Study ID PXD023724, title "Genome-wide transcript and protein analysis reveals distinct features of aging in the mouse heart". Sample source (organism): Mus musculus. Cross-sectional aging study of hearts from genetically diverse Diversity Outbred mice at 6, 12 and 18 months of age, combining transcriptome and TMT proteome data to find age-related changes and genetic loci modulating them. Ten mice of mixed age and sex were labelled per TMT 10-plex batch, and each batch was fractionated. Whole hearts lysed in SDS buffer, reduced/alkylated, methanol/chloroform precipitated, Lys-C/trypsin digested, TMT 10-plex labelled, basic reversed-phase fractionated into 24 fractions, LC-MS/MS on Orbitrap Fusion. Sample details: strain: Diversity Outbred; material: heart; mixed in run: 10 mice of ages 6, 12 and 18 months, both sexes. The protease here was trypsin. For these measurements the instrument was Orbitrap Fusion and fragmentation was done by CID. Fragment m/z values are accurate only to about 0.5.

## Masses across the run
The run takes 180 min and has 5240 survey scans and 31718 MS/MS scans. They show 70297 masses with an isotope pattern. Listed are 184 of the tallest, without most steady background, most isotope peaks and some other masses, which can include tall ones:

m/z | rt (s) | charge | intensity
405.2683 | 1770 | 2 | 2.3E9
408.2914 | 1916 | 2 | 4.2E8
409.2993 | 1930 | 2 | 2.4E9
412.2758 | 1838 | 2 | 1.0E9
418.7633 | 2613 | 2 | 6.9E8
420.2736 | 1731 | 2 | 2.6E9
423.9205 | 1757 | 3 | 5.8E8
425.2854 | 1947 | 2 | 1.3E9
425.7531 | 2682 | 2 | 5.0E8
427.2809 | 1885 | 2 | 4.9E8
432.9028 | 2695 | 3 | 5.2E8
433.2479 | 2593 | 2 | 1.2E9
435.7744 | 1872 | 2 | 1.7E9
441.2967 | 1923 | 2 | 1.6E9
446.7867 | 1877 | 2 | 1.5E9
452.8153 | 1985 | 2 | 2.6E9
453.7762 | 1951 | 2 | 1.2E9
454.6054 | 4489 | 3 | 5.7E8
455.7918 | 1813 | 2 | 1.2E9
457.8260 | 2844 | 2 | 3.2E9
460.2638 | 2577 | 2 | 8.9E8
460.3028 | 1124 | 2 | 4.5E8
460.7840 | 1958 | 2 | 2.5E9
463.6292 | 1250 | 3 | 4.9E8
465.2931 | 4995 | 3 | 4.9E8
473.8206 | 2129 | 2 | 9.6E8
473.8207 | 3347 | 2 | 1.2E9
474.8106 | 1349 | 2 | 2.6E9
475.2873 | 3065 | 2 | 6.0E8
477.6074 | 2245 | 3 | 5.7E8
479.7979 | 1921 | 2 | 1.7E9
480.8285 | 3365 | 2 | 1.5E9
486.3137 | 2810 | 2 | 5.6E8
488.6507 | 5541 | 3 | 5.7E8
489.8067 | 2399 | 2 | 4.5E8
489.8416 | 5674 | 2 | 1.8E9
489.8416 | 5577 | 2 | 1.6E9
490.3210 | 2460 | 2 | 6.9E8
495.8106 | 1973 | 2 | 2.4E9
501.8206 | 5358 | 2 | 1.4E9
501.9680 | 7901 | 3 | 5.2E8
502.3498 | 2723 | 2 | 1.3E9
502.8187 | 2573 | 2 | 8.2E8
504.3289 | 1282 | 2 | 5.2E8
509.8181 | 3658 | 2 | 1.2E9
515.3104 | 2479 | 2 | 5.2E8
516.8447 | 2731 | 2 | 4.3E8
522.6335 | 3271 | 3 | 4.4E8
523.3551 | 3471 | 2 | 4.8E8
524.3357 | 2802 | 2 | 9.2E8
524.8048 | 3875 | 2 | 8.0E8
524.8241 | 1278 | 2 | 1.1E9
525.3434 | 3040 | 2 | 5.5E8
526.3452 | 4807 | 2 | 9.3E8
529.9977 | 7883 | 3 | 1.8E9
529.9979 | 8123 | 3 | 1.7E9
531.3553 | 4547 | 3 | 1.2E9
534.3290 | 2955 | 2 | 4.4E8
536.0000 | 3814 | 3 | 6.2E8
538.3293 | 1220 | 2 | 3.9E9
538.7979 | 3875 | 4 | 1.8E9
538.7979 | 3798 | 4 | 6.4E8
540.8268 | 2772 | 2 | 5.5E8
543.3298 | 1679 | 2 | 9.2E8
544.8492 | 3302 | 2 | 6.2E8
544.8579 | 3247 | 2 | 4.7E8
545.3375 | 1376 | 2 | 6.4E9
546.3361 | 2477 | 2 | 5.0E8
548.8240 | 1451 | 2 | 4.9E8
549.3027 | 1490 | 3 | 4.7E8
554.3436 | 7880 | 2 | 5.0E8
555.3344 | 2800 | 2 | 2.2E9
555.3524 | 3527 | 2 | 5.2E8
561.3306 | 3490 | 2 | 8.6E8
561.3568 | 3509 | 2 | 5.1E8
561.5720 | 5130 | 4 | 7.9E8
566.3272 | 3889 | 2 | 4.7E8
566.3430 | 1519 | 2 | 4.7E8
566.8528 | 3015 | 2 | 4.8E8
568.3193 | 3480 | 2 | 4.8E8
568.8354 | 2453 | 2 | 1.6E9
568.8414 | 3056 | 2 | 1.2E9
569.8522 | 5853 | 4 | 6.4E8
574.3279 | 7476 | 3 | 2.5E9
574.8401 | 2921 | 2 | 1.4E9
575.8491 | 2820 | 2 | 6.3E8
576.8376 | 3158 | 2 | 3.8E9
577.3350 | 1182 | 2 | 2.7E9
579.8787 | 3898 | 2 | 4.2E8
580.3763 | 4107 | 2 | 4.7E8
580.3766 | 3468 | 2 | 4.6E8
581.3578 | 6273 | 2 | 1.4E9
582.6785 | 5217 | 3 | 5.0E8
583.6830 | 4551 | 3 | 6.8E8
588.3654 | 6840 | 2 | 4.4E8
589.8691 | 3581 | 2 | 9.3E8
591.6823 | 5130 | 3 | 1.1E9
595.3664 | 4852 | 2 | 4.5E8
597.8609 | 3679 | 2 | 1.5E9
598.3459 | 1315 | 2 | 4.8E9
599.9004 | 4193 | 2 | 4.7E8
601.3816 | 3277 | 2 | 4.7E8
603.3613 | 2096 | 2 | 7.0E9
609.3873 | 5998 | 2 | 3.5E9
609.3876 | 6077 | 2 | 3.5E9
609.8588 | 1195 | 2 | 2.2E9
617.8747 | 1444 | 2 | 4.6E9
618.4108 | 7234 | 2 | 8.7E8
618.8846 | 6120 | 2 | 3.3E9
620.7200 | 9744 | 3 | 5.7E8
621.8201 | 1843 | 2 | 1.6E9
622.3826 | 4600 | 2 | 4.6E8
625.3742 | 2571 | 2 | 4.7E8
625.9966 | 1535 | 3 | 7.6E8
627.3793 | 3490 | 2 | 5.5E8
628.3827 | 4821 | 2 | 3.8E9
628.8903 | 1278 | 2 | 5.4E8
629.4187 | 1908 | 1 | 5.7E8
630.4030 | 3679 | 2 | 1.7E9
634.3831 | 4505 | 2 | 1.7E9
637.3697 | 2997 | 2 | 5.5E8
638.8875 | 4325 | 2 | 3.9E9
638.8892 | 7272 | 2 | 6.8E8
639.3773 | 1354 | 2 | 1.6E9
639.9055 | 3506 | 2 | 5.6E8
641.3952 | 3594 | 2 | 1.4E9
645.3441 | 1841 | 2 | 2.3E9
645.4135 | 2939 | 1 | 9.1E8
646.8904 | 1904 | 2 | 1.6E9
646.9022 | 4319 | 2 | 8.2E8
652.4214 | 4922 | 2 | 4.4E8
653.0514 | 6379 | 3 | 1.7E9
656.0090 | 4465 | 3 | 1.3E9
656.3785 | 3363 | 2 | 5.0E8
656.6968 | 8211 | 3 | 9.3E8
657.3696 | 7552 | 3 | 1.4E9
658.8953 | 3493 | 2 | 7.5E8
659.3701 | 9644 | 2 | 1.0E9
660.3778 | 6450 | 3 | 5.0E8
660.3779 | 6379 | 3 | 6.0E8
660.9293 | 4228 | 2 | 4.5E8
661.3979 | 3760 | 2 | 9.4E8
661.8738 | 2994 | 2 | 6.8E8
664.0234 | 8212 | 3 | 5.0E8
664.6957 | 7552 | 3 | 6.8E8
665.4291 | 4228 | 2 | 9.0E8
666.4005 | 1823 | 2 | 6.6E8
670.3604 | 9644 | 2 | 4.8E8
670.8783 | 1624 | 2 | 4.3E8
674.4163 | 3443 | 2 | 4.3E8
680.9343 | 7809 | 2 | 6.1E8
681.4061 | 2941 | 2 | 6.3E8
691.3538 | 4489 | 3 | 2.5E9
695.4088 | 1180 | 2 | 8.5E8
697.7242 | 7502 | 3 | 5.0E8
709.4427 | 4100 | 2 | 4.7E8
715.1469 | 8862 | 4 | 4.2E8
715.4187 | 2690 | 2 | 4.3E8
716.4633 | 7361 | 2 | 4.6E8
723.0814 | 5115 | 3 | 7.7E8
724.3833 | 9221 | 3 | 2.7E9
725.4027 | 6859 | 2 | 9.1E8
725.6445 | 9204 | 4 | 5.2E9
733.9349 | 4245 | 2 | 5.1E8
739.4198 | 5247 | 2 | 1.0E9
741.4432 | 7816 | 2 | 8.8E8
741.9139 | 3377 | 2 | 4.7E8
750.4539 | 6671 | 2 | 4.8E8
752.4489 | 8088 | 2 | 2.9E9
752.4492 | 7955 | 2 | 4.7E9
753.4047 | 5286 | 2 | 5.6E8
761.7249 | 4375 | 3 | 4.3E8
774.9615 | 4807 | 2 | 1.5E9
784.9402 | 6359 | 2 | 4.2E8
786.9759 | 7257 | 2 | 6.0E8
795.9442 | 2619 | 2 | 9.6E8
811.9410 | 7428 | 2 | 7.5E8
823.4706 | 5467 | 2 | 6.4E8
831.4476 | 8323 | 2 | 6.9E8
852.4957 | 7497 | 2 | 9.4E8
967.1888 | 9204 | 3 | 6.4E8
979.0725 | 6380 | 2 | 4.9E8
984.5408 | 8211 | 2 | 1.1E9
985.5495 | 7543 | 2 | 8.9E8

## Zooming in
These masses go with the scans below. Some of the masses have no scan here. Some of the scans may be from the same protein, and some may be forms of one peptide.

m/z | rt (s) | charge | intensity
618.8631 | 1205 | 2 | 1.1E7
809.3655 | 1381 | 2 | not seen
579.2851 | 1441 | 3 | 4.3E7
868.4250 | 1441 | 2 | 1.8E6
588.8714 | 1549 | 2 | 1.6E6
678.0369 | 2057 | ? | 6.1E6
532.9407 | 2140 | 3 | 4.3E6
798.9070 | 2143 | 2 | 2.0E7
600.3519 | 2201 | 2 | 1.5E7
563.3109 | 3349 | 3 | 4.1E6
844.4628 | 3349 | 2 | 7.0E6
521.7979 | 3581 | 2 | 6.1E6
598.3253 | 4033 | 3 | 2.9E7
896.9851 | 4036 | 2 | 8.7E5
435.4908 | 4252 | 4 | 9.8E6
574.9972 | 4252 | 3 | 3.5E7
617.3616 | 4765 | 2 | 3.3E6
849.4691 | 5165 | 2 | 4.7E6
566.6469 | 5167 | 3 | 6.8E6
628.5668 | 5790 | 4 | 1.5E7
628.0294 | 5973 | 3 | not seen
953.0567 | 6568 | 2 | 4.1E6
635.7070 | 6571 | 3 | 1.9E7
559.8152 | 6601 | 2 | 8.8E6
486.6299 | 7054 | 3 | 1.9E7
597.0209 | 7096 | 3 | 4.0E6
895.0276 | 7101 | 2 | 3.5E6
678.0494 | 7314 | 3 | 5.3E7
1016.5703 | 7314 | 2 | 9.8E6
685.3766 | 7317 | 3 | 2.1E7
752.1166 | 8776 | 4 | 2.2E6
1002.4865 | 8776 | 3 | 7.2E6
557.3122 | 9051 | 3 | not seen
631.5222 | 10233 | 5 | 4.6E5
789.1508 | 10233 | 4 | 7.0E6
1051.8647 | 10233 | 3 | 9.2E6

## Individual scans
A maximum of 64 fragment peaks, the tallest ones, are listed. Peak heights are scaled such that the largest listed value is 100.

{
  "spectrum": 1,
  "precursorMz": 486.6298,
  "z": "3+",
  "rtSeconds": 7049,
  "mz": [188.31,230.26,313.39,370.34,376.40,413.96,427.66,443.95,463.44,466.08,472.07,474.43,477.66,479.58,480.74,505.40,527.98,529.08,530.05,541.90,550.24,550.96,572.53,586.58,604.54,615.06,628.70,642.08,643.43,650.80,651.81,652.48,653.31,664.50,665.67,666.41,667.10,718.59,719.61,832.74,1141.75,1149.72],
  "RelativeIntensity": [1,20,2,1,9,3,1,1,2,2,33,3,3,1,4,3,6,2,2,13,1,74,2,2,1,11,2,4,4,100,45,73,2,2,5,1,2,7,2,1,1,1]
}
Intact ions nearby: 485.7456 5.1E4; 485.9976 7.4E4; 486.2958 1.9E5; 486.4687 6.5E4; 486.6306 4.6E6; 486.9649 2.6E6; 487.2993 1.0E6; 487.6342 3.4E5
Proposed peptide: [TMT6plex]-GITAFIVEK[TMT6plex] and a sodium ion in place of a proton (+21.982 Da), position not fixed by the fragments (low, 40%); alternatively another sequence or form (low, 60%)
From: Isovaleryl-CoA dehydrogenase, mitochondrial (Ivd, Q9JHI5), if the peptide is right
What each peak is: 376.40 -> y1; 480.74 -> parent-H2O^3+; 530.05 -> y7^2+; 541.90 -> b8^2+; 586.58 -> y8^2+

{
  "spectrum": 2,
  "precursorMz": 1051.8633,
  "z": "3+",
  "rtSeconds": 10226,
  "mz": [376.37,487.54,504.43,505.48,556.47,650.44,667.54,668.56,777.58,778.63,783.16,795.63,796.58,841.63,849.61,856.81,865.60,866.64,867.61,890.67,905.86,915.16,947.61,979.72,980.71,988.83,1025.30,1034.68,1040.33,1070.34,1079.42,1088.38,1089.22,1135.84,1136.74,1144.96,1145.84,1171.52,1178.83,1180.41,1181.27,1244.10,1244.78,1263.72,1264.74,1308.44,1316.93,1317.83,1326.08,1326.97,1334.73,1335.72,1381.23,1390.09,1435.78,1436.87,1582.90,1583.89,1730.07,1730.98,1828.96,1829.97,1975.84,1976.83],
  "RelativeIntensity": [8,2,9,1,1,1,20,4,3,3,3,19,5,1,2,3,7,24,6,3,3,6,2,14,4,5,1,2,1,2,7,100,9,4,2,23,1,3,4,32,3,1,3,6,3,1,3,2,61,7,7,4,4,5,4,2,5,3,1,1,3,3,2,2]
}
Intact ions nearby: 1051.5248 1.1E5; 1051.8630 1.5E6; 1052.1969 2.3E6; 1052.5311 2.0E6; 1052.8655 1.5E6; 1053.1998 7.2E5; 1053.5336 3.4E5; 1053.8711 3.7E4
Proposed peptide: [TMT6plex]-YYGGGYGSTQATFM[Oxidation]VFQALAQYQK[TMT6plex] (very high, 99%)
From: Complement C3 (C3, Q2UVX4, Bos taurus), a common contaminant
What each peak is: 376.37 -> y1; 504.43 -> y2; 505.48 -> y2 13C; 556.47 -> b2; 667.54 -> y3; 668.56 -> y3 13C; 777.58 -> y4-H2O; 783.16 -> b13-H2O^2+; 795.63 -> y4; 796.58 -> y4 13C; 849.61 -> y5-NH3; 865.60 -> b14^2+; 866.64 -> y5; 867.61 -> y5 13C; 890.67 -> b6; 915.16 -> b15^2+; 947.61 -> b7; 979.72 -> y6; 980.71 -> y6 13C; 988.83 -> b16^2+; 1034.68 -> b8; 1088.38 -> b18^2+; 1144.96 -> b19^2+; 1178.83 -> y8; 1180.41 -> b20^2+; 1263.72 -> b10; 1264.74 -> b10 13C; 1326.08 -> b22^2+; 1334.73 -> b11; 1335.72 -> b11 13C; 1435.78 -> b12; 1436.87 -> b12 13C; 1582.90 -> b13; 1583.89 -> b13 13C; 1828.96 -> b15; 1829.97 -> b15 13C

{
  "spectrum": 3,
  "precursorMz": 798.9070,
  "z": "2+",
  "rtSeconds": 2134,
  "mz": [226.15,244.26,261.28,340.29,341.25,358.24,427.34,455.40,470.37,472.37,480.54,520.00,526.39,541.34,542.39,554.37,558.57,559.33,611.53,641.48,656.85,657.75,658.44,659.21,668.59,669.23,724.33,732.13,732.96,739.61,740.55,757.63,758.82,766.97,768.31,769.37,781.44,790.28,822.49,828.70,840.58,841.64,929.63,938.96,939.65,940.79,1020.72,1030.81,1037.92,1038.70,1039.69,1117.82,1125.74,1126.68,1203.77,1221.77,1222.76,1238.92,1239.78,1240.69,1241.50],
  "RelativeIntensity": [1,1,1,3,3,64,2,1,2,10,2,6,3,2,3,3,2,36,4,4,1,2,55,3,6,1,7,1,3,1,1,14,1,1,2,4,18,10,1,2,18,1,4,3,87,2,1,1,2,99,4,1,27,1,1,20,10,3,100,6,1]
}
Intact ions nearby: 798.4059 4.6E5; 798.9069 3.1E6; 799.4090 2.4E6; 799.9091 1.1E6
Proposed peptide: [TMT6plex]-SYSTTAVVSNPQN (very high, 99%)
From: Transthyretin (Ttr, P07309)
What each peak is: 261.28 -> y2; 340.29 -> y3-H2O; 341.25 -> y3-NH3; 358.24 -> y3; 472.37 -> y4; 480.54 -> b2; 541.34 -> y5-H2O; 542.39 -> y5-NH3; 559.33 -> y5; 641.48 -> y6-NH3; 658.44 -> y6; 668.59 -> b4; 757.63 -> y7; 758.82 -> y7 13C; 769.37 -> b5; 790.28 -> parent-H2O^2+; 828.70 -> y8; 840.58 -> b6; 841.64 -> b6 13C; 929.63 -> y9; 939.65 -> b7; 940.79 -> b7 13C; 1020.72 -> b8-H2O; 1038.70 -> b8; 1039.69 -> b8 13C; 1125.74 -> b9; 1126.68 -> b9 13C; 1221.77 -> b10-H2O; 1239.78 -> b10; 1240.69 -> b10 13C

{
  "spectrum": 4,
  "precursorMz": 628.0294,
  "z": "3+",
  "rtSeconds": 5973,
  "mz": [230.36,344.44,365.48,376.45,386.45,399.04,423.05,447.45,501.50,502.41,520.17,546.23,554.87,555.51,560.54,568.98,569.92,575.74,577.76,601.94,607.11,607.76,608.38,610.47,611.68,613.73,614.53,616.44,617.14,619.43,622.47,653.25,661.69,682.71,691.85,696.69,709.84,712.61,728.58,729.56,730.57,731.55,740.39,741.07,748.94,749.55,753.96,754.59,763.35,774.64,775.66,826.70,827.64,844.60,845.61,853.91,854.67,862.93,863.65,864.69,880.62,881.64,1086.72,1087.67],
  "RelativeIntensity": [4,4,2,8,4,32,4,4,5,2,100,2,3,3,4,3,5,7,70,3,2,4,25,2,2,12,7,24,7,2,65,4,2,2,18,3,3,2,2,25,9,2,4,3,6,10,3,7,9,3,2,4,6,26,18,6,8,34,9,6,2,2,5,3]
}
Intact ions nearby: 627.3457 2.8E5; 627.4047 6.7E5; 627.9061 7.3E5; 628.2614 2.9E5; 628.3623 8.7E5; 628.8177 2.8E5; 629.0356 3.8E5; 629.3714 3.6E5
Proposed peptide: [TMT6plex]-RDIDDLELTLAK[TMT6plex] and a sodium ion in place of a proton (+21.982 Da), position not fixed by the fragments (high, 90%)
From: Myosin-7 (Myh7, Q91Z83)
What each peak is: 376.45 -> y1; 386.45 -> b1; 447.45 -> y2; 501.50 -> b2; 502.41 -> b2 13C; 520.17 -> y7^2+; 554.87 -> b7^2+; 560.54 -> y3; 577.76 -> y8^2+; 622.47 -> parent-H2O^3+; 661.69 -> y4; 691.85 -> y10^2+; 729.56 -> b4; 730.57 -> b4 13C; 748.94 -> y11^2+; 774.64 -> y5; 844.60 -> b5; 845.61 -> b5 13C

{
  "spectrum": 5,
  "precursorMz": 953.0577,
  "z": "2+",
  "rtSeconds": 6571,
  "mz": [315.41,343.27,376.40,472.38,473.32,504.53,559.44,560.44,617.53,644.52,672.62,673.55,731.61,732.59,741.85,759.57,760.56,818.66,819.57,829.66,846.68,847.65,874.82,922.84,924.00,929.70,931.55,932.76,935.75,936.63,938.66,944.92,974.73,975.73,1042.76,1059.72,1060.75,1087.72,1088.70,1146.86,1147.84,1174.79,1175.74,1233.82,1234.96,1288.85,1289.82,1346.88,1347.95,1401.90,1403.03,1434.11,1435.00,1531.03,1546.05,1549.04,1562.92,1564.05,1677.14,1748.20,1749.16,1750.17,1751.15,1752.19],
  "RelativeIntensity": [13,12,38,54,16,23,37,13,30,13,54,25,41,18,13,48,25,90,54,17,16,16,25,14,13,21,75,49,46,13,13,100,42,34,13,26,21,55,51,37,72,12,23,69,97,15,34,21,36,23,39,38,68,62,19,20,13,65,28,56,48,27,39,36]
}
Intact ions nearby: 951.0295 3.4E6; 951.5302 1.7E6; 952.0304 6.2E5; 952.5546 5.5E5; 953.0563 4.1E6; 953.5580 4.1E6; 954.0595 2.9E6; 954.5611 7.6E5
Proposed peptide: [TMT6plex]-IESLSSQLSNLQK[TMT6plex] (very high, 99%)
From: Lamin-B1 (Lmnb1, P14733)
What each peak is: 315.41 -> a1; 343.27 -> b1; 376.40 -> y1; 472.38 -> b2; 473.32 -> b2 13C; 504.53 -> y2; 559.44 -> b3; 560.44 -> b3 13C; 617.53 -> y3; 644.52 -> a4; 672.62 -> b4; 673.55 -> b4 13C; 731.61 -> y4; 732.59 -> y4 13C; 759.57 -> b5; 760.56 -> b5 13C; 818.66 -> y5; 819.57 -> y5 13C; 846.68 -> b6; 931.55 -> y6; 974.73 -> b7; 1042.76 -> y7-NH3; 1059.72 -> y7; 1060.75 -> y7 13C; 1087.72 -> b8; 1146.86 -> y8; 1174.79 -> b9; 1233.82 -> y9; 1288.85 -> b10; 1346.88 -> y10; 1401.90 -> b11; 1434.11 -> y11; 1562.92 -> y12

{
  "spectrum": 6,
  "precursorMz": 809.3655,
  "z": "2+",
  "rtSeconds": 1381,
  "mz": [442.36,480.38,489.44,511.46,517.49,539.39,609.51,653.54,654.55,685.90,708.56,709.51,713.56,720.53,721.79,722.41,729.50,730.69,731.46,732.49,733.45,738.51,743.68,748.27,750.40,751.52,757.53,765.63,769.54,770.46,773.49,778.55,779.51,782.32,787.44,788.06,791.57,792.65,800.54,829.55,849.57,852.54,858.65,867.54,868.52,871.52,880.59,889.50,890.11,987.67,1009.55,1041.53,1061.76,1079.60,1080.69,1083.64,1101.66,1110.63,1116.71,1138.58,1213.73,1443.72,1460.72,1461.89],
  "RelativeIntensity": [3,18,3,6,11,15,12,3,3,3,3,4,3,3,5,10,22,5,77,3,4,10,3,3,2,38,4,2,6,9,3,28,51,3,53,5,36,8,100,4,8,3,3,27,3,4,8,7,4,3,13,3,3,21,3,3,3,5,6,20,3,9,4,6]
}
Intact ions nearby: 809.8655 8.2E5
Proposed peptide: [TMT6plex]-TGEPDEEEGTFR, carrying a sodium ion in place of a proton (+21.982 Da) at an undetermined site (high, 90%)
From: Phospholemman (Fxyd1, Q9Z239)
What each peak is: 480.38 -> y4; 511.46 -> a3; 539.39 -> b3; 609.51 -> y5; 720.53 -> y6-H2O; 733.45 -> b5-H2O; 738.51 -> y6; 751.52 -> b5; 800.54 -> parent-H2O^2+; 849.57 -> y7-H2O; 852.54 -> a6; 867.54 -> y7; 868.52 -> y7 13C; 880.59 -> b6; 1009.55 -> b7; 1079.60 -> y9; 1080.69 -> y9 13C; 1110.63 -> a8; 1138.58 -> b8; 1443.72 -> b11

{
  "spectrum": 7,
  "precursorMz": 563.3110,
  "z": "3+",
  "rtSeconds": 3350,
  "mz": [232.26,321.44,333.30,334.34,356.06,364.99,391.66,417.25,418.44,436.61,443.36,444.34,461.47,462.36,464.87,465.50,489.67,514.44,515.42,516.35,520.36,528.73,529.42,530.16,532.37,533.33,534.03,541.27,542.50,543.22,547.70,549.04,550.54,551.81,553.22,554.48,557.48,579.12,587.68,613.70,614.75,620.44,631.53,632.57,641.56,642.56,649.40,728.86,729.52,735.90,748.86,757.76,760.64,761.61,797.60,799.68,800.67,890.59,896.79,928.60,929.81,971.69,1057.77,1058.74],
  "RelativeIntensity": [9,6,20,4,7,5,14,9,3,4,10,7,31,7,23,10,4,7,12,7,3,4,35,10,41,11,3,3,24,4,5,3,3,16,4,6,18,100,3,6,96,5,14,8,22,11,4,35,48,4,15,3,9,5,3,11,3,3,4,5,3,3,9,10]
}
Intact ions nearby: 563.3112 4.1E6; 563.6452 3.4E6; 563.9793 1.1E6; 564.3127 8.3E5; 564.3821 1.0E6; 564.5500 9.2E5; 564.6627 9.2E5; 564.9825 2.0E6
Proposed peptide: [TMT6plex]-LQAVSAEEVAQTGR (very high, 99%)
From: L-threonine aldolase (Tha1, Q6XPS7)
What each peak is: 232.26 -> y2; 333.30 -> y3; 443.36 -> y4-H2O or a2; 461.47 -> y4; 462.36 -> y4 13C; 464.87 -> b7^2+; 515.42 -> y5-NH3 or y10-H2O^2+; 529.42 -> b8^2+; 532.37 -> y5; 533.33 -> y5 13C; 542.50 -> b3; 557.48 -> parent-H2O^3+; 579.12 -> b9^2+; 614.75 -> b10^2+; 631.53 -> y6; 641.56 -> b4; 642.56 -> b4 13C; 728.86 -> b12^2+; 760.64 -> y7; 761.61 -> y7 13C; 799.68 -> b6; 800.67 -> b6 13C; 928.60 -> b7; 1057.77 -> b8

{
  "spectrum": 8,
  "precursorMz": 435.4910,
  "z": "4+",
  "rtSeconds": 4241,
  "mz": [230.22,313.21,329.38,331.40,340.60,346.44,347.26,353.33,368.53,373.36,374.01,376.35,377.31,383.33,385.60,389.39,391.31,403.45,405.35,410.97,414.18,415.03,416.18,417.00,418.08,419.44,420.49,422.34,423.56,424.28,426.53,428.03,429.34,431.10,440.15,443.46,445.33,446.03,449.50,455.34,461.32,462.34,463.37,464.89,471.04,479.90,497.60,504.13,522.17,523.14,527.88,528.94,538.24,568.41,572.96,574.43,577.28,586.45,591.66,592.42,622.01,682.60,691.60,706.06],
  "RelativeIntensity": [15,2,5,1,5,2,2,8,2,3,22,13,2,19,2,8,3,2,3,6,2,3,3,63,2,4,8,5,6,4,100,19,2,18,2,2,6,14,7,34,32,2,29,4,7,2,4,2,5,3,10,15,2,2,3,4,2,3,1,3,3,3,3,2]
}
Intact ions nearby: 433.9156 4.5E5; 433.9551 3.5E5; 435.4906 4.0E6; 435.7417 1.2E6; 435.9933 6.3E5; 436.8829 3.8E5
Proposed peptide: [TMT6plex]-VPAANVLSQESK[TMT6plex] + a calcium ion in place of two protons (+37.947 Da) (site open) (high, 90%)
From: Isovaleryl-CoA dehydrogenase, mitochondrial (Ivd, Q9JHI5)
What each peak is: 329.38 -> b1; 376.35 -> y1; 377.31 -> y1 13C; 426.53 -> b2; 431.10 -> parent-H2O^4+; 463.37 -> y2; 568.41 -> b4

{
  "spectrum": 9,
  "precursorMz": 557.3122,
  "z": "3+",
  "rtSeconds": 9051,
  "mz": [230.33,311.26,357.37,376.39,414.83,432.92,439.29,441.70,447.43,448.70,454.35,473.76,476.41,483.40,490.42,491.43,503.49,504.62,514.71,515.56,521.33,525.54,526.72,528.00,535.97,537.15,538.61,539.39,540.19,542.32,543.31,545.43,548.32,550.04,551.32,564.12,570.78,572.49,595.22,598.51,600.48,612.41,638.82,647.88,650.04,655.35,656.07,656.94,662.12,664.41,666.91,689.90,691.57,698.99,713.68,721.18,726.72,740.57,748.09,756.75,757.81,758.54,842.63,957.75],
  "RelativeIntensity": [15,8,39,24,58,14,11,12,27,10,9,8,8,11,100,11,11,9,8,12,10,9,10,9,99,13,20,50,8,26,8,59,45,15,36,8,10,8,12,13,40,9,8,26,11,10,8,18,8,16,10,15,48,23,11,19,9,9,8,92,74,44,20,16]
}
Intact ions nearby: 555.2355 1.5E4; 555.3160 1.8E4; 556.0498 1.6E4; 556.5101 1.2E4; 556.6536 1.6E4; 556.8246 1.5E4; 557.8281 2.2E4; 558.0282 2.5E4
Proposed peptide: [TMT6plex]-IQELEDMLAK[TMT6plex] plus a sodium ion in place of a proton (+21.982 Da), site not determined (high, 90%)
From: Lamin-B1 (Lmnb1, P14733)
What each peak is: 357.37 -> b4^2+; 376.39 -> y1; 414.83 -> y5^2+; 447.43 -> y2; 454.35 -> b2-NH3; 490.42 -> b6^2+; 535.97 -> y7^2+; 551.32 -> parent-H2O^3+; 572.49 -> a3; 600.48 -> b3 or y8^2+; 612.41 -> b8^2+; 647.88 -> b9^2+; 664.41 -> y9^2+; 691.57 -> y4; 713.68 -> b4; 842.63 -> b5; 957.75 -> y6

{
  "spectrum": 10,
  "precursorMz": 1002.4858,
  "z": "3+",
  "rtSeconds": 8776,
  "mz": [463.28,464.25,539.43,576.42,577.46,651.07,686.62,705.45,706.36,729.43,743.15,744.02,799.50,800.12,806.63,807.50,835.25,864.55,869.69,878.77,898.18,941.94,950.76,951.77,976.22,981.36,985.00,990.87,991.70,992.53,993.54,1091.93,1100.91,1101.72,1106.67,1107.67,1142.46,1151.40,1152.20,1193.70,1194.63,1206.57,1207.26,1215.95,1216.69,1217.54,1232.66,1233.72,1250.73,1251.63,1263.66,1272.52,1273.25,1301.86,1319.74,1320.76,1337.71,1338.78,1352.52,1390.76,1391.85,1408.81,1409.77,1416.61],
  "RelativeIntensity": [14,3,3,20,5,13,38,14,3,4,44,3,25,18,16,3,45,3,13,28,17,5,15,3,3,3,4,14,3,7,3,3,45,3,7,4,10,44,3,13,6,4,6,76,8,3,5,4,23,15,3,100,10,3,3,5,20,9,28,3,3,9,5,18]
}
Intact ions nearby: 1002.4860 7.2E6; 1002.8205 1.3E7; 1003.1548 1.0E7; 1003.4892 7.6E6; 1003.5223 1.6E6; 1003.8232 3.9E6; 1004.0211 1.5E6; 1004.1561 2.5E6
Proposed peptide: [TMT6plex]-GHDAPMIAYDALLASGSNWTELC[Carbamidomethyl]QR (very high, 99%)
From: Inactive ADP-ribosyltransferase ARH2 (Adprhl1, Q8BGK2)
What each peak is: 463.28 -> y3; 464.25 -> y3 13C; 539.43 -> b3; 576.42 -> y4; 577.46 -> y4 13C; 651.07 -> b10^2+; 686.62 -> b11^2+; 705.45 -> y5; 706.36 -> y5 13C; 743.15 -> b12^2+; 799.50 -> b13^2+; 806.63 -> y6; 807.50 -> y6 13C; 835.25 -> b14^2+; 869.69 -> b15-H2O^2+; 878.77 -> b15^2+; 898.18 -> b16-H2O^2+; 950.76 -> b17^2+; 1100.91 -> b19^2+; 1106.67 -> y8; 1107.67 -> y8 13C; 1151.40 -> b20^2+; 1193.70 -> y9; 1194.63 -> y9 13C; 1215.95 -> b21^2+; 1232.66 -> y10-H2O; 1250.73 -> y10; 1251.63 -> y10 13C; 1272.52 -> b22^2+; 1319.74 -> y11-H2O; 1320.76 -> y11-NH3; 1337.71 -> y11; 1338.78 -> y11 13C; 1352.52 -> b23^2+; 1390.76 -> y12-H2O; 1408.81 -> y12; 1409.77 -> y12 13C; 1416.61 -> b24^2+

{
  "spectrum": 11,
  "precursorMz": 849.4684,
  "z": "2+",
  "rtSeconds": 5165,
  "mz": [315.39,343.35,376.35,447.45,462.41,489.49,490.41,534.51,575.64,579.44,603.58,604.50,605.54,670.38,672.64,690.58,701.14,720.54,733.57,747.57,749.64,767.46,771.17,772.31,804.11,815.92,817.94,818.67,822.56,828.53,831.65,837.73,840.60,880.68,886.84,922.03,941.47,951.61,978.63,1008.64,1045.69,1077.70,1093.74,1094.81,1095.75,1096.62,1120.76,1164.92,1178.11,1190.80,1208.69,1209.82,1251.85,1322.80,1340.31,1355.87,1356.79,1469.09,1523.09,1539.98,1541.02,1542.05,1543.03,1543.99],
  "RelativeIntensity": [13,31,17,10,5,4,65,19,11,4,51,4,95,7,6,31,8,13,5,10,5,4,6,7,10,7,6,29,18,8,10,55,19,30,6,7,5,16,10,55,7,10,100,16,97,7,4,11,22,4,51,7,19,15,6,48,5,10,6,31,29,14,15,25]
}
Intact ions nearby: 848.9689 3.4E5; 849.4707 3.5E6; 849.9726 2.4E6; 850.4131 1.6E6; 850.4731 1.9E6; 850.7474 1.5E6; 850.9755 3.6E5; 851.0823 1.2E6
Proposed peptide: [TMT6plex]-LFISGAC[Carbamidomethyl]DASAK[TMT6plex] (very high, 99%)
From: Guanine nucleotide-binding protein G(I)/G(S)/G(T) subunit beta-3 (Gnb3, Q61011)
What each peak is: 315.39 -> a1; 343.35 -> b1; 376.35 -> y1; 447.45 -> y2; 462.41 -> a2; 490.41 -> b2; 534.51 -> y3; 575.64 -> a3; 603.58 -> b3; 604.50 -> b3 13C; 605.54 -> y4; 672.64 -> b4-H2O; 690.58 -> b4; 720.54 -> y5; 747.57 -> b5; 818.67 -> b6; 840.60 -> parent-H2O^2+; 880.68 -> y6; 951.61 -> y7; 978.63 -> b7; 1008.64 -> y8; 1077.70 -> y9-H2O; 1093.74 -> b8; 1094.81 -> b8 13C; 1095.75 -> y9; 1096.62 -> y9 13C; 1190.80 -> y10-H2O; 1208.69 -> y10; 1209.82 -> y10 13C; 1251.85 -> b10; 1322.80 -> b11; 1355.87 -> y11; 1356.79 -> y11 13C

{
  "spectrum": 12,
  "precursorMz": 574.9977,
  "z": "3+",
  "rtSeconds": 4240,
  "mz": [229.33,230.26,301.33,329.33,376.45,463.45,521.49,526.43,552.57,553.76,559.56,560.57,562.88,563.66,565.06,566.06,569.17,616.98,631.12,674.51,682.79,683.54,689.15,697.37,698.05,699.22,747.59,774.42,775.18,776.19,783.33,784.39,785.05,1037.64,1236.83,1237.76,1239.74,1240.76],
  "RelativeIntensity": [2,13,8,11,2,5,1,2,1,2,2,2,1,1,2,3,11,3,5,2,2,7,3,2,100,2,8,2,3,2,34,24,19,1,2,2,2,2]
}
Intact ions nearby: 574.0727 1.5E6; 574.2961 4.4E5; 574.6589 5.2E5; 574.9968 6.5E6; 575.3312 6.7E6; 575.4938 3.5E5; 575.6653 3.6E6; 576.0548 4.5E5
Proposed peptide: unknown

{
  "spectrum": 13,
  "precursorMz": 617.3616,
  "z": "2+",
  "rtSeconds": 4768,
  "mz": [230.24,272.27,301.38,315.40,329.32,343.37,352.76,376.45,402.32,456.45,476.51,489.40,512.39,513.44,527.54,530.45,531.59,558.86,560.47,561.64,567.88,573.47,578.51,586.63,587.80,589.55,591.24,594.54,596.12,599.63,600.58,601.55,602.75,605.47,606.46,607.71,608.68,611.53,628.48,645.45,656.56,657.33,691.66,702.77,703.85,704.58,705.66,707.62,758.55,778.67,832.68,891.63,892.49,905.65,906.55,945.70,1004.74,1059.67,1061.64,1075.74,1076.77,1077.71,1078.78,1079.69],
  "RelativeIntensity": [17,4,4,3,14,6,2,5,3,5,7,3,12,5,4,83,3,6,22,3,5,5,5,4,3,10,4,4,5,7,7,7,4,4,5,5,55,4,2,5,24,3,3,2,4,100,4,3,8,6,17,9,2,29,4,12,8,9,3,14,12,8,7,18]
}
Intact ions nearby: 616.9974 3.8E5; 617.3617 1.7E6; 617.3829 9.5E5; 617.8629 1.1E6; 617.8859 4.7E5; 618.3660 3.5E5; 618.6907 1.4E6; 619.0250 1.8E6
Proposed peptide: [TMT6plex]-VFLDQINR (very high, 99%)
From: Protein O-glucosyltransferase 1 (Poglut1, Q8BYB9)
What each peak is: 272.27 -> y2-NH3; 301.38 -> a1; 329.32 -> b1; 402.32 -> y3; 476.51 -> b2; 512.39 -> y4-H2O; 530.45 -> y4; 531.59 -> y4 13C; 589.55 -> b3; 608.68 -> parent-H2O^2+; 628.48 -> y5-NH3; 645.45 -> y5; 704.58 -> b4; 705.66 -> b4 13C; 758.55 -> y6; 832.68 -> b5; 905.65 -> y7; 906.55 -> y7 13C; 945.70 -> b6; 1059.67 -> b7

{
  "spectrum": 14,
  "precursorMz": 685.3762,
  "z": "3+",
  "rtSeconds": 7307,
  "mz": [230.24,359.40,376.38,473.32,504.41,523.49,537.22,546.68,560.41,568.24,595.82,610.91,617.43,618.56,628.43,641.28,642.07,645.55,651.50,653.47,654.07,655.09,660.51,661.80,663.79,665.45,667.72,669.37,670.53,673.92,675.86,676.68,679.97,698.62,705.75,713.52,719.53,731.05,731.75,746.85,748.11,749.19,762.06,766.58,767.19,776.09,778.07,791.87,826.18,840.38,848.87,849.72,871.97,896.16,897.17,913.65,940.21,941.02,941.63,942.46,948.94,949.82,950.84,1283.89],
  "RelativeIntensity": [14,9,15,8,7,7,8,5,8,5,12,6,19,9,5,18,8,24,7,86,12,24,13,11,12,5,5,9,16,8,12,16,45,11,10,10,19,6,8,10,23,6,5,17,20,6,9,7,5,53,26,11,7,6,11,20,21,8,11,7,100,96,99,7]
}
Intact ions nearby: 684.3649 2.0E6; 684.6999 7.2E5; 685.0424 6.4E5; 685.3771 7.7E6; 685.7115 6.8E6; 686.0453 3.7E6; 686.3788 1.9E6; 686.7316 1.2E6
Proposed peptide: [TMT6plex]-ENSVLGSIQEELQK[TMT6plex] with a sodium ion in place of a proton (+21.982 Da); the site is not settled (high, 90%)
From: Inactive ADP-ribosyltransferase ARH2 (Adprhl1, Q8BGK2)
What each peak is: 376.38 -> y1; 473.32 -> b2; 504.41 -> y2; 560.41 -> b3; 617.43 -> y3; 618.56 -> y3 13C; 641.28 -> b4-H2O; 655.09 -> b10^2+; 698.62 -> y10^2+; 719.53 -> b11^2+; 748.11 -> y11^2+; 767.19 -> b12-H2O^2+; 776.09 -> b12^2+; 840.38 -> b13^2+; 848.87 -> y13^2+

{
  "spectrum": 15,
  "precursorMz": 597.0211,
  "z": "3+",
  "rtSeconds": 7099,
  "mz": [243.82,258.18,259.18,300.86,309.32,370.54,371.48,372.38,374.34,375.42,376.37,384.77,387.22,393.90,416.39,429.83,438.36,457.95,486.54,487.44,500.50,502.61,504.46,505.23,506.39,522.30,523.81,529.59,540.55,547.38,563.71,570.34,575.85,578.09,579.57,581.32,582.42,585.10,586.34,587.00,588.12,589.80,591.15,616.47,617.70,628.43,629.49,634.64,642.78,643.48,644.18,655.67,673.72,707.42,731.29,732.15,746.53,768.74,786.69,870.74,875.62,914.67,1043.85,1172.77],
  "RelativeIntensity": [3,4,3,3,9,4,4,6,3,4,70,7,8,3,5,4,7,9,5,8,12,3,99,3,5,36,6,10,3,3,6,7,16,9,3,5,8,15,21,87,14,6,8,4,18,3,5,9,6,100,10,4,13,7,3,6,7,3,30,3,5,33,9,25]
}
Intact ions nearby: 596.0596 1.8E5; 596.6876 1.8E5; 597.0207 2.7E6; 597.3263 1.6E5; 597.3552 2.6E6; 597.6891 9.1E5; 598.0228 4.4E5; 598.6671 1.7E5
Relative to scan 14, this peptide measures about 265.07 Da lighter. Recurring here: scan 14's y1, y2 and y3. Shifted by that mass, divided by the ion's charge: that scan's b10^2+ to 522.30 (b8^2+ here), b11^2+ to 587.00 (b9^2+ here), b12^2+ to 643.48 (b10^2+ here).
Proposed peptide: [TMT6plex]-SVLGSIQEELQK[TMT6plex] (very high, 99%)
From: Inactive ADP-ribosyltransferase ARH2 (Adprhl1, Q8BGK2)
What each peak is: 309.32 -> y3^2+; 376.37 -> y1; 393.90 -> b6^2+; 416.39 -> b2; 457.95 -> b7^2+; 486.54 -> y2-H2O; 487.44 -> y2-NH3; 502.61 -> y6^2+; 504.46 -> y2; 522.30 -> b8^2+; 529.59 -> b3; 578.09 -> b9-H2O^2+; 586.34 -> b4; 587.00 -> b9^2+; 591.15 -> parent-H2O^3+; 617.70 -> y3; 634.64 -> b10-H2O^2+; 643.48 -> b10^2+; 673.72 -> b5; 746.53 -> y4; 786.69 -> b6; 875.62 -> y5; 914.67 -> b7; 1043.85 -> b8; 1172.77 -> b9

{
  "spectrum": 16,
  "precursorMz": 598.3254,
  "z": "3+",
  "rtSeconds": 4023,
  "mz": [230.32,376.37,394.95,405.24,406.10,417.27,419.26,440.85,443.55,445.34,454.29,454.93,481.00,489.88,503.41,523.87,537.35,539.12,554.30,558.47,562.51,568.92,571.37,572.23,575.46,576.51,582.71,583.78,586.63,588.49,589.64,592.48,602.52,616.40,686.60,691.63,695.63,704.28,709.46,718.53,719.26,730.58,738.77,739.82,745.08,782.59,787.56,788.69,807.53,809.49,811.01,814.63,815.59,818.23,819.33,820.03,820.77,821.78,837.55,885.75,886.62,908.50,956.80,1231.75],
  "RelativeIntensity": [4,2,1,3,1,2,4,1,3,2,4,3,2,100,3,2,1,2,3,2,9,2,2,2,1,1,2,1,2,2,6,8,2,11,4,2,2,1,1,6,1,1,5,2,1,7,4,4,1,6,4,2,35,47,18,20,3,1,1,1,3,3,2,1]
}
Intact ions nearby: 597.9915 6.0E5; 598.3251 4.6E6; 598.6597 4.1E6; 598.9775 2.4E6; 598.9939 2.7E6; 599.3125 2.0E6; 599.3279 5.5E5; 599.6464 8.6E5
Proposed peptide: [TMT6plex]-SQLQEAPPEWK[TMT6plex], carrying a sodium ion in place of a proton (+21.982 Da) at an undetermined site (high, 90%)
From: Fibrinogen alpha chain (Fga, E9PV24)
What each peak is: 376.37 -> y1; 443.55 -> y5^2+; 454.93 -> b6^2+; 503.41 -> b7^2+; 554.30 -> y7^2+; 558.47 -> b3; 562.51 -> y2; 592.48 -> parent-H2O^3+; 616.40 -> b9^2+; 686.60 -> b4; 908.50 -> b6

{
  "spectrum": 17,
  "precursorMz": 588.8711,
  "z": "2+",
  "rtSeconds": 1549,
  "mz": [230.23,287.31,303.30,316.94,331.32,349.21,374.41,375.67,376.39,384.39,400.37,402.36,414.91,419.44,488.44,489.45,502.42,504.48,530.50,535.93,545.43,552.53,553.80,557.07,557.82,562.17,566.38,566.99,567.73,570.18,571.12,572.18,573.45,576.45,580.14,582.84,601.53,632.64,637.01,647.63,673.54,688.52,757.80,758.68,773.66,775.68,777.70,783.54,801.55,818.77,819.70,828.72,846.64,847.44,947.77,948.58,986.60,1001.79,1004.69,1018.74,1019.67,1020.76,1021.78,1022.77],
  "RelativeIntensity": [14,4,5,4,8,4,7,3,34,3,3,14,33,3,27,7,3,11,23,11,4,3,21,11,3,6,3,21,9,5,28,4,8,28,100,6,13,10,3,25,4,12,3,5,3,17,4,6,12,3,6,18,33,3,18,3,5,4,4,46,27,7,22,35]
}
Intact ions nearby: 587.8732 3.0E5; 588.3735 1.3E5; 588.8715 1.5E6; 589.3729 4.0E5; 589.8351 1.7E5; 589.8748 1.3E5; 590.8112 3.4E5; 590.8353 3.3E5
Proposed peptide: [TMT6plex]-TAQASLK[TMT6plex] (very high, 99%)
From: Nesprin-1 (Syne1, Q6ZWR6) (or a close relative)
What each peak is: 303.30 -> a1; 331.32 -> b1; 374.41 -> a2; 376.39 -> y1; 384.39 -> b2-H2O; 402.36 -> b2; 414.91 -> y6-H2O^2+; 489.45 -> y2; 502.42 -> a3; 530.50 -> b3; 573.45 -> a4; 576.45 -> y3; 580.14 -> parent-H2O^2+; 601.53 -> b4; 647.63 -> y4; 688.52 -> b5; 775.68 -> y5; 783.54 -> b6-H2O; 801.55 -> b6; 828.72 -> y6-H2O; 846.64 -> y6

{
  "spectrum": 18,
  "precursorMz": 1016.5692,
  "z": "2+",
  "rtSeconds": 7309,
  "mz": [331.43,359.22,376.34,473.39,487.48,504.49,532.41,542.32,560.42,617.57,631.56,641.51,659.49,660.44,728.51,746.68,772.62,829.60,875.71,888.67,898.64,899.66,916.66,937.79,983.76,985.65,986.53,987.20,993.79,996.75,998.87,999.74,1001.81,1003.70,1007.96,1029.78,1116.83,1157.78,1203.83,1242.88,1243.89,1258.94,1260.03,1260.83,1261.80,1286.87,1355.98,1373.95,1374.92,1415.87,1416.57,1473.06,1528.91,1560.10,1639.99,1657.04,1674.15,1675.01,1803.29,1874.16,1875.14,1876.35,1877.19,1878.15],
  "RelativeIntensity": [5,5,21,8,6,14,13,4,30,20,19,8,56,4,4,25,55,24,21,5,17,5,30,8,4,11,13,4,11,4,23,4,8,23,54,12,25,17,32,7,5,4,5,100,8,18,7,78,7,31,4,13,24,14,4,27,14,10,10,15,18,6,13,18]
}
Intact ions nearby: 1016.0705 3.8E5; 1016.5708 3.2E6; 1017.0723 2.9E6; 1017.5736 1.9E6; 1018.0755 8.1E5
Compared with scan 14, this peptide measures about 21.98 Da lighter. Shared peaks include that scan's b2, b3, y1, y2 and y3.
Proposed peptide: [TMT6plex]-ENSVLGSIQEELQK[TMT6plex] (very high, 99%)
From: Inactive ADP-ribosyltransferase ARH2 (Adprhl1, Q8BGK2)
What each peak is: 331.43 -> a1; 359.22 -> b1; 376.34 -> y1; 473.39 -> b2; 487.48 -> y2-NH3; 504.49 -> y2; 532.41 -> a3; 542.32 -> b3-H2O; 560.42 -> b3; 617.57 -> y3; 641.51 -> b4-H2O; 659.49 -> b4; 660.44 -> b4 13C; 746.68 -> y4; 772.62 -> b5; 829.60 -> b6; 875.71 -> y5; 888.67 -> a7; 898.64 -> b7-H2O; 916.66 -> b7; 985.65 -> y6-H2O; 1001.81 -> a8; 1003.70 -> y6; 1007.96 -> parent-H2O^2+; 1029.78 -> b8; 1116.83 -> y7; 1157.78 -> b9; 1203.83 -> y8; 1242.88 -> y9-H2O; 1258.94 -> a10; 1260.83 -> y9; 1261.80 -> y9 13C; 1286.87 -> b10; 1355.98 -> y10-H2O; 1373.95 -> y10; 1374.92 -> y10 13C; 1415.87 -> b11; 1473.06 -> y11; 1528.91 -> b12; 1560.10 -> y12; 1639.99 -> b13-NH3; 1657.04 -> b13; 1674.15 -> y13; 1675.01 -> y13 13C

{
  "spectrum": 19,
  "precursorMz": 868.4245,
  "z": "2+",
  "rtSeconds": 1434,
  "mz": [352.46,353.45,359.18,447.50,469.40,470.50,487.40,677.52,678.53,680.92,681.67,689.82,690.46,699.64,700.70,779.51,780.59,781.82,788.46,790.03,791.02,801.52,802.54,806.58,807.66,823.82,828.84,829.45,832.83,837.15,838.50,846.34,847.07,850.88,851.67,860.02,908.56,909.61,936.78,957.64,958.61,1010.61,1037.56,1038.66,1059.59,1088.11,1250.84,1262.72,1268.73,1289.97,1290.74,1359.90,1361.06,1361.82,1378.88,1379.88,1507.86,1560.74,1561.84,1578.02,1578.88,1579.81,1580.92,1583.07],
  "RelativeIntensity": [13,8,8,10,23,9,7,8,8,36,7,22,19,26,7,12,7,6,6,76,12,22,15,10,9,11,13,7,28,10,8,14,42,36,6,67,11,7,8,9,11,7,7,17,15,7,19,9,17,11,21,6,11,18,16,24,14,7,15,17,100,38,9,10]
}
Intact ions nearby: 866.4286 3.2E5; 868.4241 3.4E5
Proposed peptide: [TMT6plex]-EQYEEETEAK[TMT6plex] plus a sodium ion in place of a proton (+21.982 Da), site not determined (high, 90%)
From: Myosin-7 (Myh7, Q91Z83)
What each peak is: 359.18 -> b1; 447.50 -> y2; 469.40 -> b2-H2O; 470.50 -> b2-H2O 13C; 487.40 -> b2; 779.51 -> b4; 780.59 -> b4 13C; 908.56 -> b5; 909.61 -> b5 13C; 957.64 -> y6; 1037.56 -> b6

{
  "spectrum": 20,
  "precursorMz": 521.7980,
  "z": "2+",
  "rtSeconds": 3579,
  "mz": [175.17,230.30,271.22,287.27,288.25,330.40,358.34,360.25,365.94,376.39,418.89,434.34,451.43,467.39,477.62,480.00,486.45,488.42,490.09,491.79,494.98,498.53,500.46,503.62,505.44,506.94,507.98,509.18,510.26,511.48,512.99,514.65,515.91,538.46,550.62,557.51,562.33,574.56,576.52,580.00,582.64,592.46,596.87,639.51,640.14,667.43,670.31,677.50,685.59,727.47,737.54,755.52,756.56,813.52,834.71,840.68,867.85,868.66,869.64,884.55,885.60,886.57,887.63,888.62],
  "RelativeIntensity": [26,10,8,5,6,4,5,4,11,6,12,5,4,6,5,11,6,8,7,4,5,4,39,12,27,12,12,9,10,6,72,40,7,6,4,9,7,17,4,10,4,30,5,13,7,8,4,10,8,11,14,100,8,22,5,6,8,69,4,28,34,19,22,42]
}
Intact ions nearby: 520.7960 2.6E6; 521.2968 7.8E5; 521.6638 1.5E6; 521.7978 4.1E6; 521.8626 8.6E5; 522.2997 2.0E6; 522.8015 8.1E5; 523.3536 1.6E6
Proposed peptide: [TMT6plex]-GAFSYLR (very high, 98%)
From: Striated muscle-specific serine/threonine-protein kinase (Speg, Q62407)
What each peak is: 175.17 -> y1; 271.22 -> y2-NH3; 287.27 -> b1; 288.25 -> y2; 330.40 -> a2; 358.34 -> b2; 434.34 -> y3-NH3; 451.43 -> y3; 505.44 -> b3; 512.99 -> parent-H2O^2+; 538.46 -> y4; 592.46 -> b4; 667.43 -> y5-H2O; 685.59 -> y5; 727.47 -> a5; 737.54 -> b5-H2O; 755.52 -> b5; 868.66 -> b6; 869.64 -> b6 13C

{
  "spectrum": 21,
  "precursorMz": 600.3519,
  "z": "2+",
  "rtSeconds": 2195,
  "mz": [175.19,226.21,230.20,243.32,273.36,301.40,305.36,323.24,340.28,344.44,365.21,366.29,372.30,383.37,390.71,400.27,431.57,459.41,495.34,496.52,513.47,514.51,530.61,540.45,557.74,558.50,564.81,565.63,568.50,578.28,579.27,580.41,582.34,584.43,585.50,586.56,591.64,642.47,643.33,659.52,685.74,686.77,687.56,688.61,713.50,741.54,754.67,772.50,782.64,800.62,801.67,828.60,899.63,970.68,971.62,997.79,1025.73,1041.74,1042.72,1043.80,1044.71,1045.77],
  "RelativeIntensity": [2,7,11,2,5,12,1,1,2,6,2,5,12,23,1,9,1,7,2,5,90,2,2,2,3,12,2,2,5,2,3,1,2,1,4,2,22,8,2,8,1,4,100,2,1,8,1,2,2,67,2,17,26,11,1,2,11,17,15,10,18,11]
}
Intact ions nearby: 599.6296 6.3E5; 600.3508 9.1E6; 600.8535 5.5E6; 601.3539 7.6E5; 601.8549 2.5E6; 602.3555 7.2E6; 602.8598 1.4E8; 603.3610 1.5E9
Proposed peptide: [TMT6plex]-AASVELPQR (very high, 99%)
From: Striated muscle-specific serine/threonine-protein kinase (Speg, Q62407)
What each peak is: 273.36 -> a1; 301.40 -> b1; 344.44 -> a2; 372.30 -> b2; 383.37 -> y3-NH3; 400.27 -> y3; 459.41 -> b3; 495.34 -> y4-H2O; 496.52 -> y4-NH3; 513.47 -> y4; 514.51 -> y4 13C; 540.45 -> b4-H2O; 558.50 -> b4; 591.64 -> parent-H2O^2+; 642.47 -> y5; 643.33 -> y5 13C; 659.52 -> a5; 687.56 -> b5; 688.61 -> b5 13C; 741.54 -> y6; 800.62 -> b6; 801.67 -> b6 13C; 828.60 -> y7; 899.63 -> y8; 997.79 -> a8; 1025.73 -> b8

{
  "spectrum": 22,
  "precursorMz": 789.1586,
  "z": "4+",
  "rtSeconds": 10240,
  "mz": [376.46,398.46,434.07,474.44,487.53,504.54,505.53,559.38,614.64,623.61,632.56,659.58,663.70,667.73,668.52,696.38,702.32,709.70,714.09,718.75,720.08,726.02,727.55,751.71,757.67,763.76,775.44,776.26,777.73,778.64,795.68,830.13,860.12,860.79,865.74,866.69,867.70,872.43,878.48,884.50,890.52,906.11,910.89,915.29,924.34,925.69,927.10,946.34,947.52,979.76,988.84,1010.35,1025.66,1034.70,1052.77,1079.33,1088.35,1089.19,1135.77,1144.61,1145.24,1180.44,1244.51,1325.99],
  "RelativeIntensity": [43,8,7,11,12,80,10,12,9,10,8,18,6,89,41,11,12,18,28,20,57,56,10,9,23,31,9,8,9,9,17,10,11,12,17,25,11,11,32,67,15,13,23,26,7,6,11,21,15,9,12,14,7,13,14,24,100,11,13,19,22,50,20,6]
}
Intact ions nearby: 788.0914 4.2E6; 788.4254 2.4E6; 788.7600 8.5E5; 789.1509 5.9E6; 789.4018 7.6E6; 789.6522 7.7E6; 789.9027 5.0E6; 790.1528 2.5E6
The same neutral mass as scan 2, at another charge and at about the same time. Shared peaks include scan 2's b18^2+, b20^2+, y1, y2, y3, y4, y5 and y6.
Proposed peptide: [TMT6plex]-YYGGGYGSTQATFM[Oxidation]VFQALAQYQK[TMT6plex] (high, 90%)
From: Complement C3 (C3, Q2UVX4, Bos taurus), a common contaminant
What each peak is: 376.46 -> y1; 398.46 -> y4^2+; 434.07 -> y5^2+; 504.54 -> y2; 505.53 -> y2 13C; 632.56 -> b10^2+; 663.70 -> y9^2+; 667.73 -> y3; 709.70 -> b12-H2O^2+; 718.75 -> b12^2+; 727.55 -> b5; 778.64 -> y4-NH3; 795.68 -> y4; 860.12 -> y12^2+; 865.74 -> b14^2+; 866.69 -> y5; 867.70 -> y5 13C; 890.52 -> b6; 906.11 -> b15-H2O^2+; 910.89 -> y13^2+; 915.29 -> b15^2+; 946.34 -> y14^2+; 979.76 -> y6; 988.84 -> b16^2+; 1010.35 -> y15^2+; 1034.70 -> b8; 1052.77 -> b17^2+; 1079.33 -> b18-H2O^2+; 1088.35 -> b18^2+; 1135.77 -> b9 or b19-H2O^2+; 1180.44 -> b20^2+; 1244.51 -> b21^2+

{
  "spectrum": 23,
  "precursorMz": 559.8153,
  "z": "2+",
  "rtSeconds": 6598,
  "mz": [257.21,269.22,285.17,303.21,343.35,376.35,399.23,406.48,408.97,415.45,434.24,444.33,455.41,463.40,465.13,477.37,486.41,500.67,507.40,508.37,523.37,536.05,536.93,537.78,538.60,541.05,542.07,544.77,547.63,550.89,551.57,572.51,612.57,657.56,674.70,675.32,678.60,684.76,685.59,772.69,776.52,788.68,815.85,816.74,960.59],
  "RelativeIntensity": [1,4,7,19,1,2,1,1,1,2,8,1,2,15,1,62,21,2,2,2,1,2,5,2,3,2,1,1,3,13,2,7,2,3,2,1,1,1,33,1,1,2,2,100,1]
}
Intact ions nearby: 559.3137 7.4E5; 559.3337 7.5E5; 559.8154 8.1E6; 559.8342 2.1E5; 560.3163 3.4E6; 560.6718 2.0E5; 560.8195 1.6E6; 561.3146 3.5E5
Proposed peptide: [TMT6plex]-LTGAIMHF (very high, 99%)
From: Myosin-7 (Myh7, Q91Z83)
What each peak is: 285.17 -> y2-H2O; 303.21 -> y2; 434.24 -> y3; 477.37 -> b7^2+; 547.63 -> y4; 550.89 -> parent-H2O^2+; 572.51 -> b4; 685.59 -> b5; 788.68 -> a6; 816.74 -> b6

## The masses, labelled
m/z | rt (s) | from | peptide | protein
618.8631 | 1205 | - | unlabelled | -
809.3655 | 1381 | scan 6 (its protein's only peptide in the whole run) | [TMT6plex]-TGEPDEEEGTFR and a sodium ion in place of a proton (+21.982 Da), position not fixed by the fragments | Fxyd1 (rests on one peptide)
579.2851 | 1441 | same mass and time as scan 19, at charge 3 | [TMT6plex]-EQYEEETEAK[TMT6plex], carrying a sodium ion in place of a proton (+21.982 Da) at an undetermined site | Myh7
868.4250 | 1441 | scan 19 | [TMT6plex]-EQYEEETEAK[TMT6plex] and a sodium ion in place of a proton (+21.982 Da), position not fixed by the fragments | Myh7
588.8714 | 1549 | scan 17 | [TMT6plex]-TAQASLK[TMT6plex] | Syne1 (or a close relative)
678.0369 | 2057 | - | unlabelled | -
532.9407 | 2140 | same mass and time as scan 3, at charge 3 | [TMT6plex]-SYSTTAVVSNPQN | Ttr
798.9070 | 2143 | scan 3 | [TMT6plex]-SYSTTAVVSNPQN | Ttr
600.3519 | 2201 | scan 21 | [TMT6plex]-AASVELPQR | Speg
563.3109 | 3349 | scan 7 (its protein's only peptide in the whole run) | [TMT6plex]-LQAVSAEEVAQTGR | Tha1 (rests on one peptide)
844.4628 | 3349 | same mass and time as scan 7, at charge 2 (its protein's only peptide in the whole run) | [TMT6plex]-LQAVSAEEVAQTGR | Tha1 (rests on one peptide)
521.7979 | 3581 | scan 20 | [TMT6plex]-GAFSYLR | Speg
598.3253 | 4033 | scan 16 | [TMT6plex]-SQLQEAPPEWK[TMT6plex] + a sodium ion in place of a proton (+21.982 Da) (site open) | Fga
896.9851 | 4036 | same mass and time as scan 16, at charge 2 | [TMT6plex]-SQLQEAPPEWK[TMT6plex] plus a sodium ion in place of a proton (+21.982 Da), site not determined | Fga
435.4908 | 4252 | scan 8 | [TMT6plex]-VPAANVLSQESK[TMT6plex] with a calcium ion in place of two protons (+37.947 Da); the site is not settled | Ivd
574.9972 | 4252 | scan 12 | unlabelled | -
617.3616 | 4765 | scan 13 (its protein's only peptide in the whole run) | [TMT6plex]-VFLDQINR | Poglut1 (rests on one peptide)
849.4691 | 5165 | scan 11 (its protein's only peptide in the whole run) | [TMT6plex]-LFISGAC[Carbamidomethyl]DASAK[TMT6plex] | Gnb3 (rests on one peptide)
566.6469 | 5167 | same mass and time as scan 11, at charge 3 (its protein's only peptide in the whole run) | [TMT6plex]-LFISGAC[Carbamidomethyl]DASAK[TMT6plex] | Gnb3 (rests on one peptide)
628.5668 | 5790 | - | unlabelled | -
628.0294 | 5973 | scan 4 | [TMT6plex]-RDIDDLELTLAK[TMT6plex] with a sodium ion in place of a proton (+21.982 Da); the site is not settled | Myh7
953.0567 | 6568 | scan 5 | [TMT6plex]-IESLSSQLSNLQK[TMT6plex] | Lmnb1
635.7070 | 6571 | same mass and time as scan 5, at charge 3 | [TMT6plex]-IESLSSQLSNLQK[TMT6plex] | Lmnb1
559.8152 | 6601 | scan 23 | [TMT6plex]-LTGAIMHF | Myh7
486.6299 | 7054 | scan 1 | [TMT6plex]-GITAFIVEK[TMT6plex] plus a sodium ion in place of a proton (+21.982 Da), site not determined (only a guess) | Ivd, if the peptide is right
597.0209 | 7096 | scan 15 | [TMT6plex]-SVLGSIQEELQK[TMT6plex] | Adprhl1
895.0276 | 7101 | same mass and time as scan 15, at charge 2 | [TMT6plex]-SVLGSIQEELQK[TMT6plex] | Adprhl1
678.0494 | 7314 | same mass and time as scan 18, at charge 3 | [TMT6plex]-ENSVLGSIQEELQK[TMT6plex] | Adprhl1
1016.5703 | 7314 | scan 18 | [TMT6plex]-ENSVLGSIQEELQK[TMT6plex] | Adprhl1
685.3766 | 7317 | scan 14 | [TMT6plex]-ENSVLGSIQEELQK[TMT6plex] with a sodium ion in place of a proton (+21.982 Da); the site is not settled | Adprhl1
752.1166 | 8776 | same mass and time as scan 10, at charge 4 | [TMT6plex]-GHDAPMIAYDALLASGSNWTELC[Carbamidomethyl]QR | Adprhl1
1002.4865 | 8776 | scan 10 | [TMT6plex]-GHDAPMIAYDALLASGSNWTELC[Carbamidomethyl]QR | Adprhl1
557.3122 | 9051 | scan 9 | [TMT6plex]-IQELEDMLAK[TMT6plex] with a sodium ion in place of a proton (+21.982 Da) (unlocalised) | Lmnb1
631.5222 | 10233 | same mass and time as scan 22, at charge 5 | [TMT6plex]-YYGGGYGSTQATFM[Oxidation]VFQALAQYQK[TMT6plex] | C3 of Bos taurus, a contaminant
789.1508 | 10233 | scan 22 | [TMT6plex]-YYGGGYGSTQATFM[Oxidation]VFQALAQYQK[TMT6plex] | C3 of Bos taurus, a contaminant
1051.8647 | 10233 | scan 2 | [TMT6plex]-YYGGGYGSTQATFM[Oxidation]VFQALAQYQK[TMT6plex] | C3 of Bos taurus, a contaminant

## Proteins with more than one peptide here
- Scans 4, 19 and 23: 3 peptides of Myosin-7 (Myh7, Q91Z83). These scans cover residues 352-359, 952-963 and 1345-1354 of its 1935 residues.
- Scans 5 and 9: 2 peptides of Lamin-B1 (Lmnb1, P14733). These scans cover residues 301-313 and 322-331 of its 588 residues.
- Scans 10, 14, 15 and 18: 3 peptides of Inactive ADP-ribosyltransferase ARH2 (Adprhl1, Q8BGK2). These scans cover residues 25-38 and 272-296 of its 353 residues.
- Scans 20 and 21: 2 peptides of Striated muscle-specific serine/threonine-protein kinase (Speg, Q62407). These scans cover residues 1615-1621 and 2040-2048 of its 3262 residues.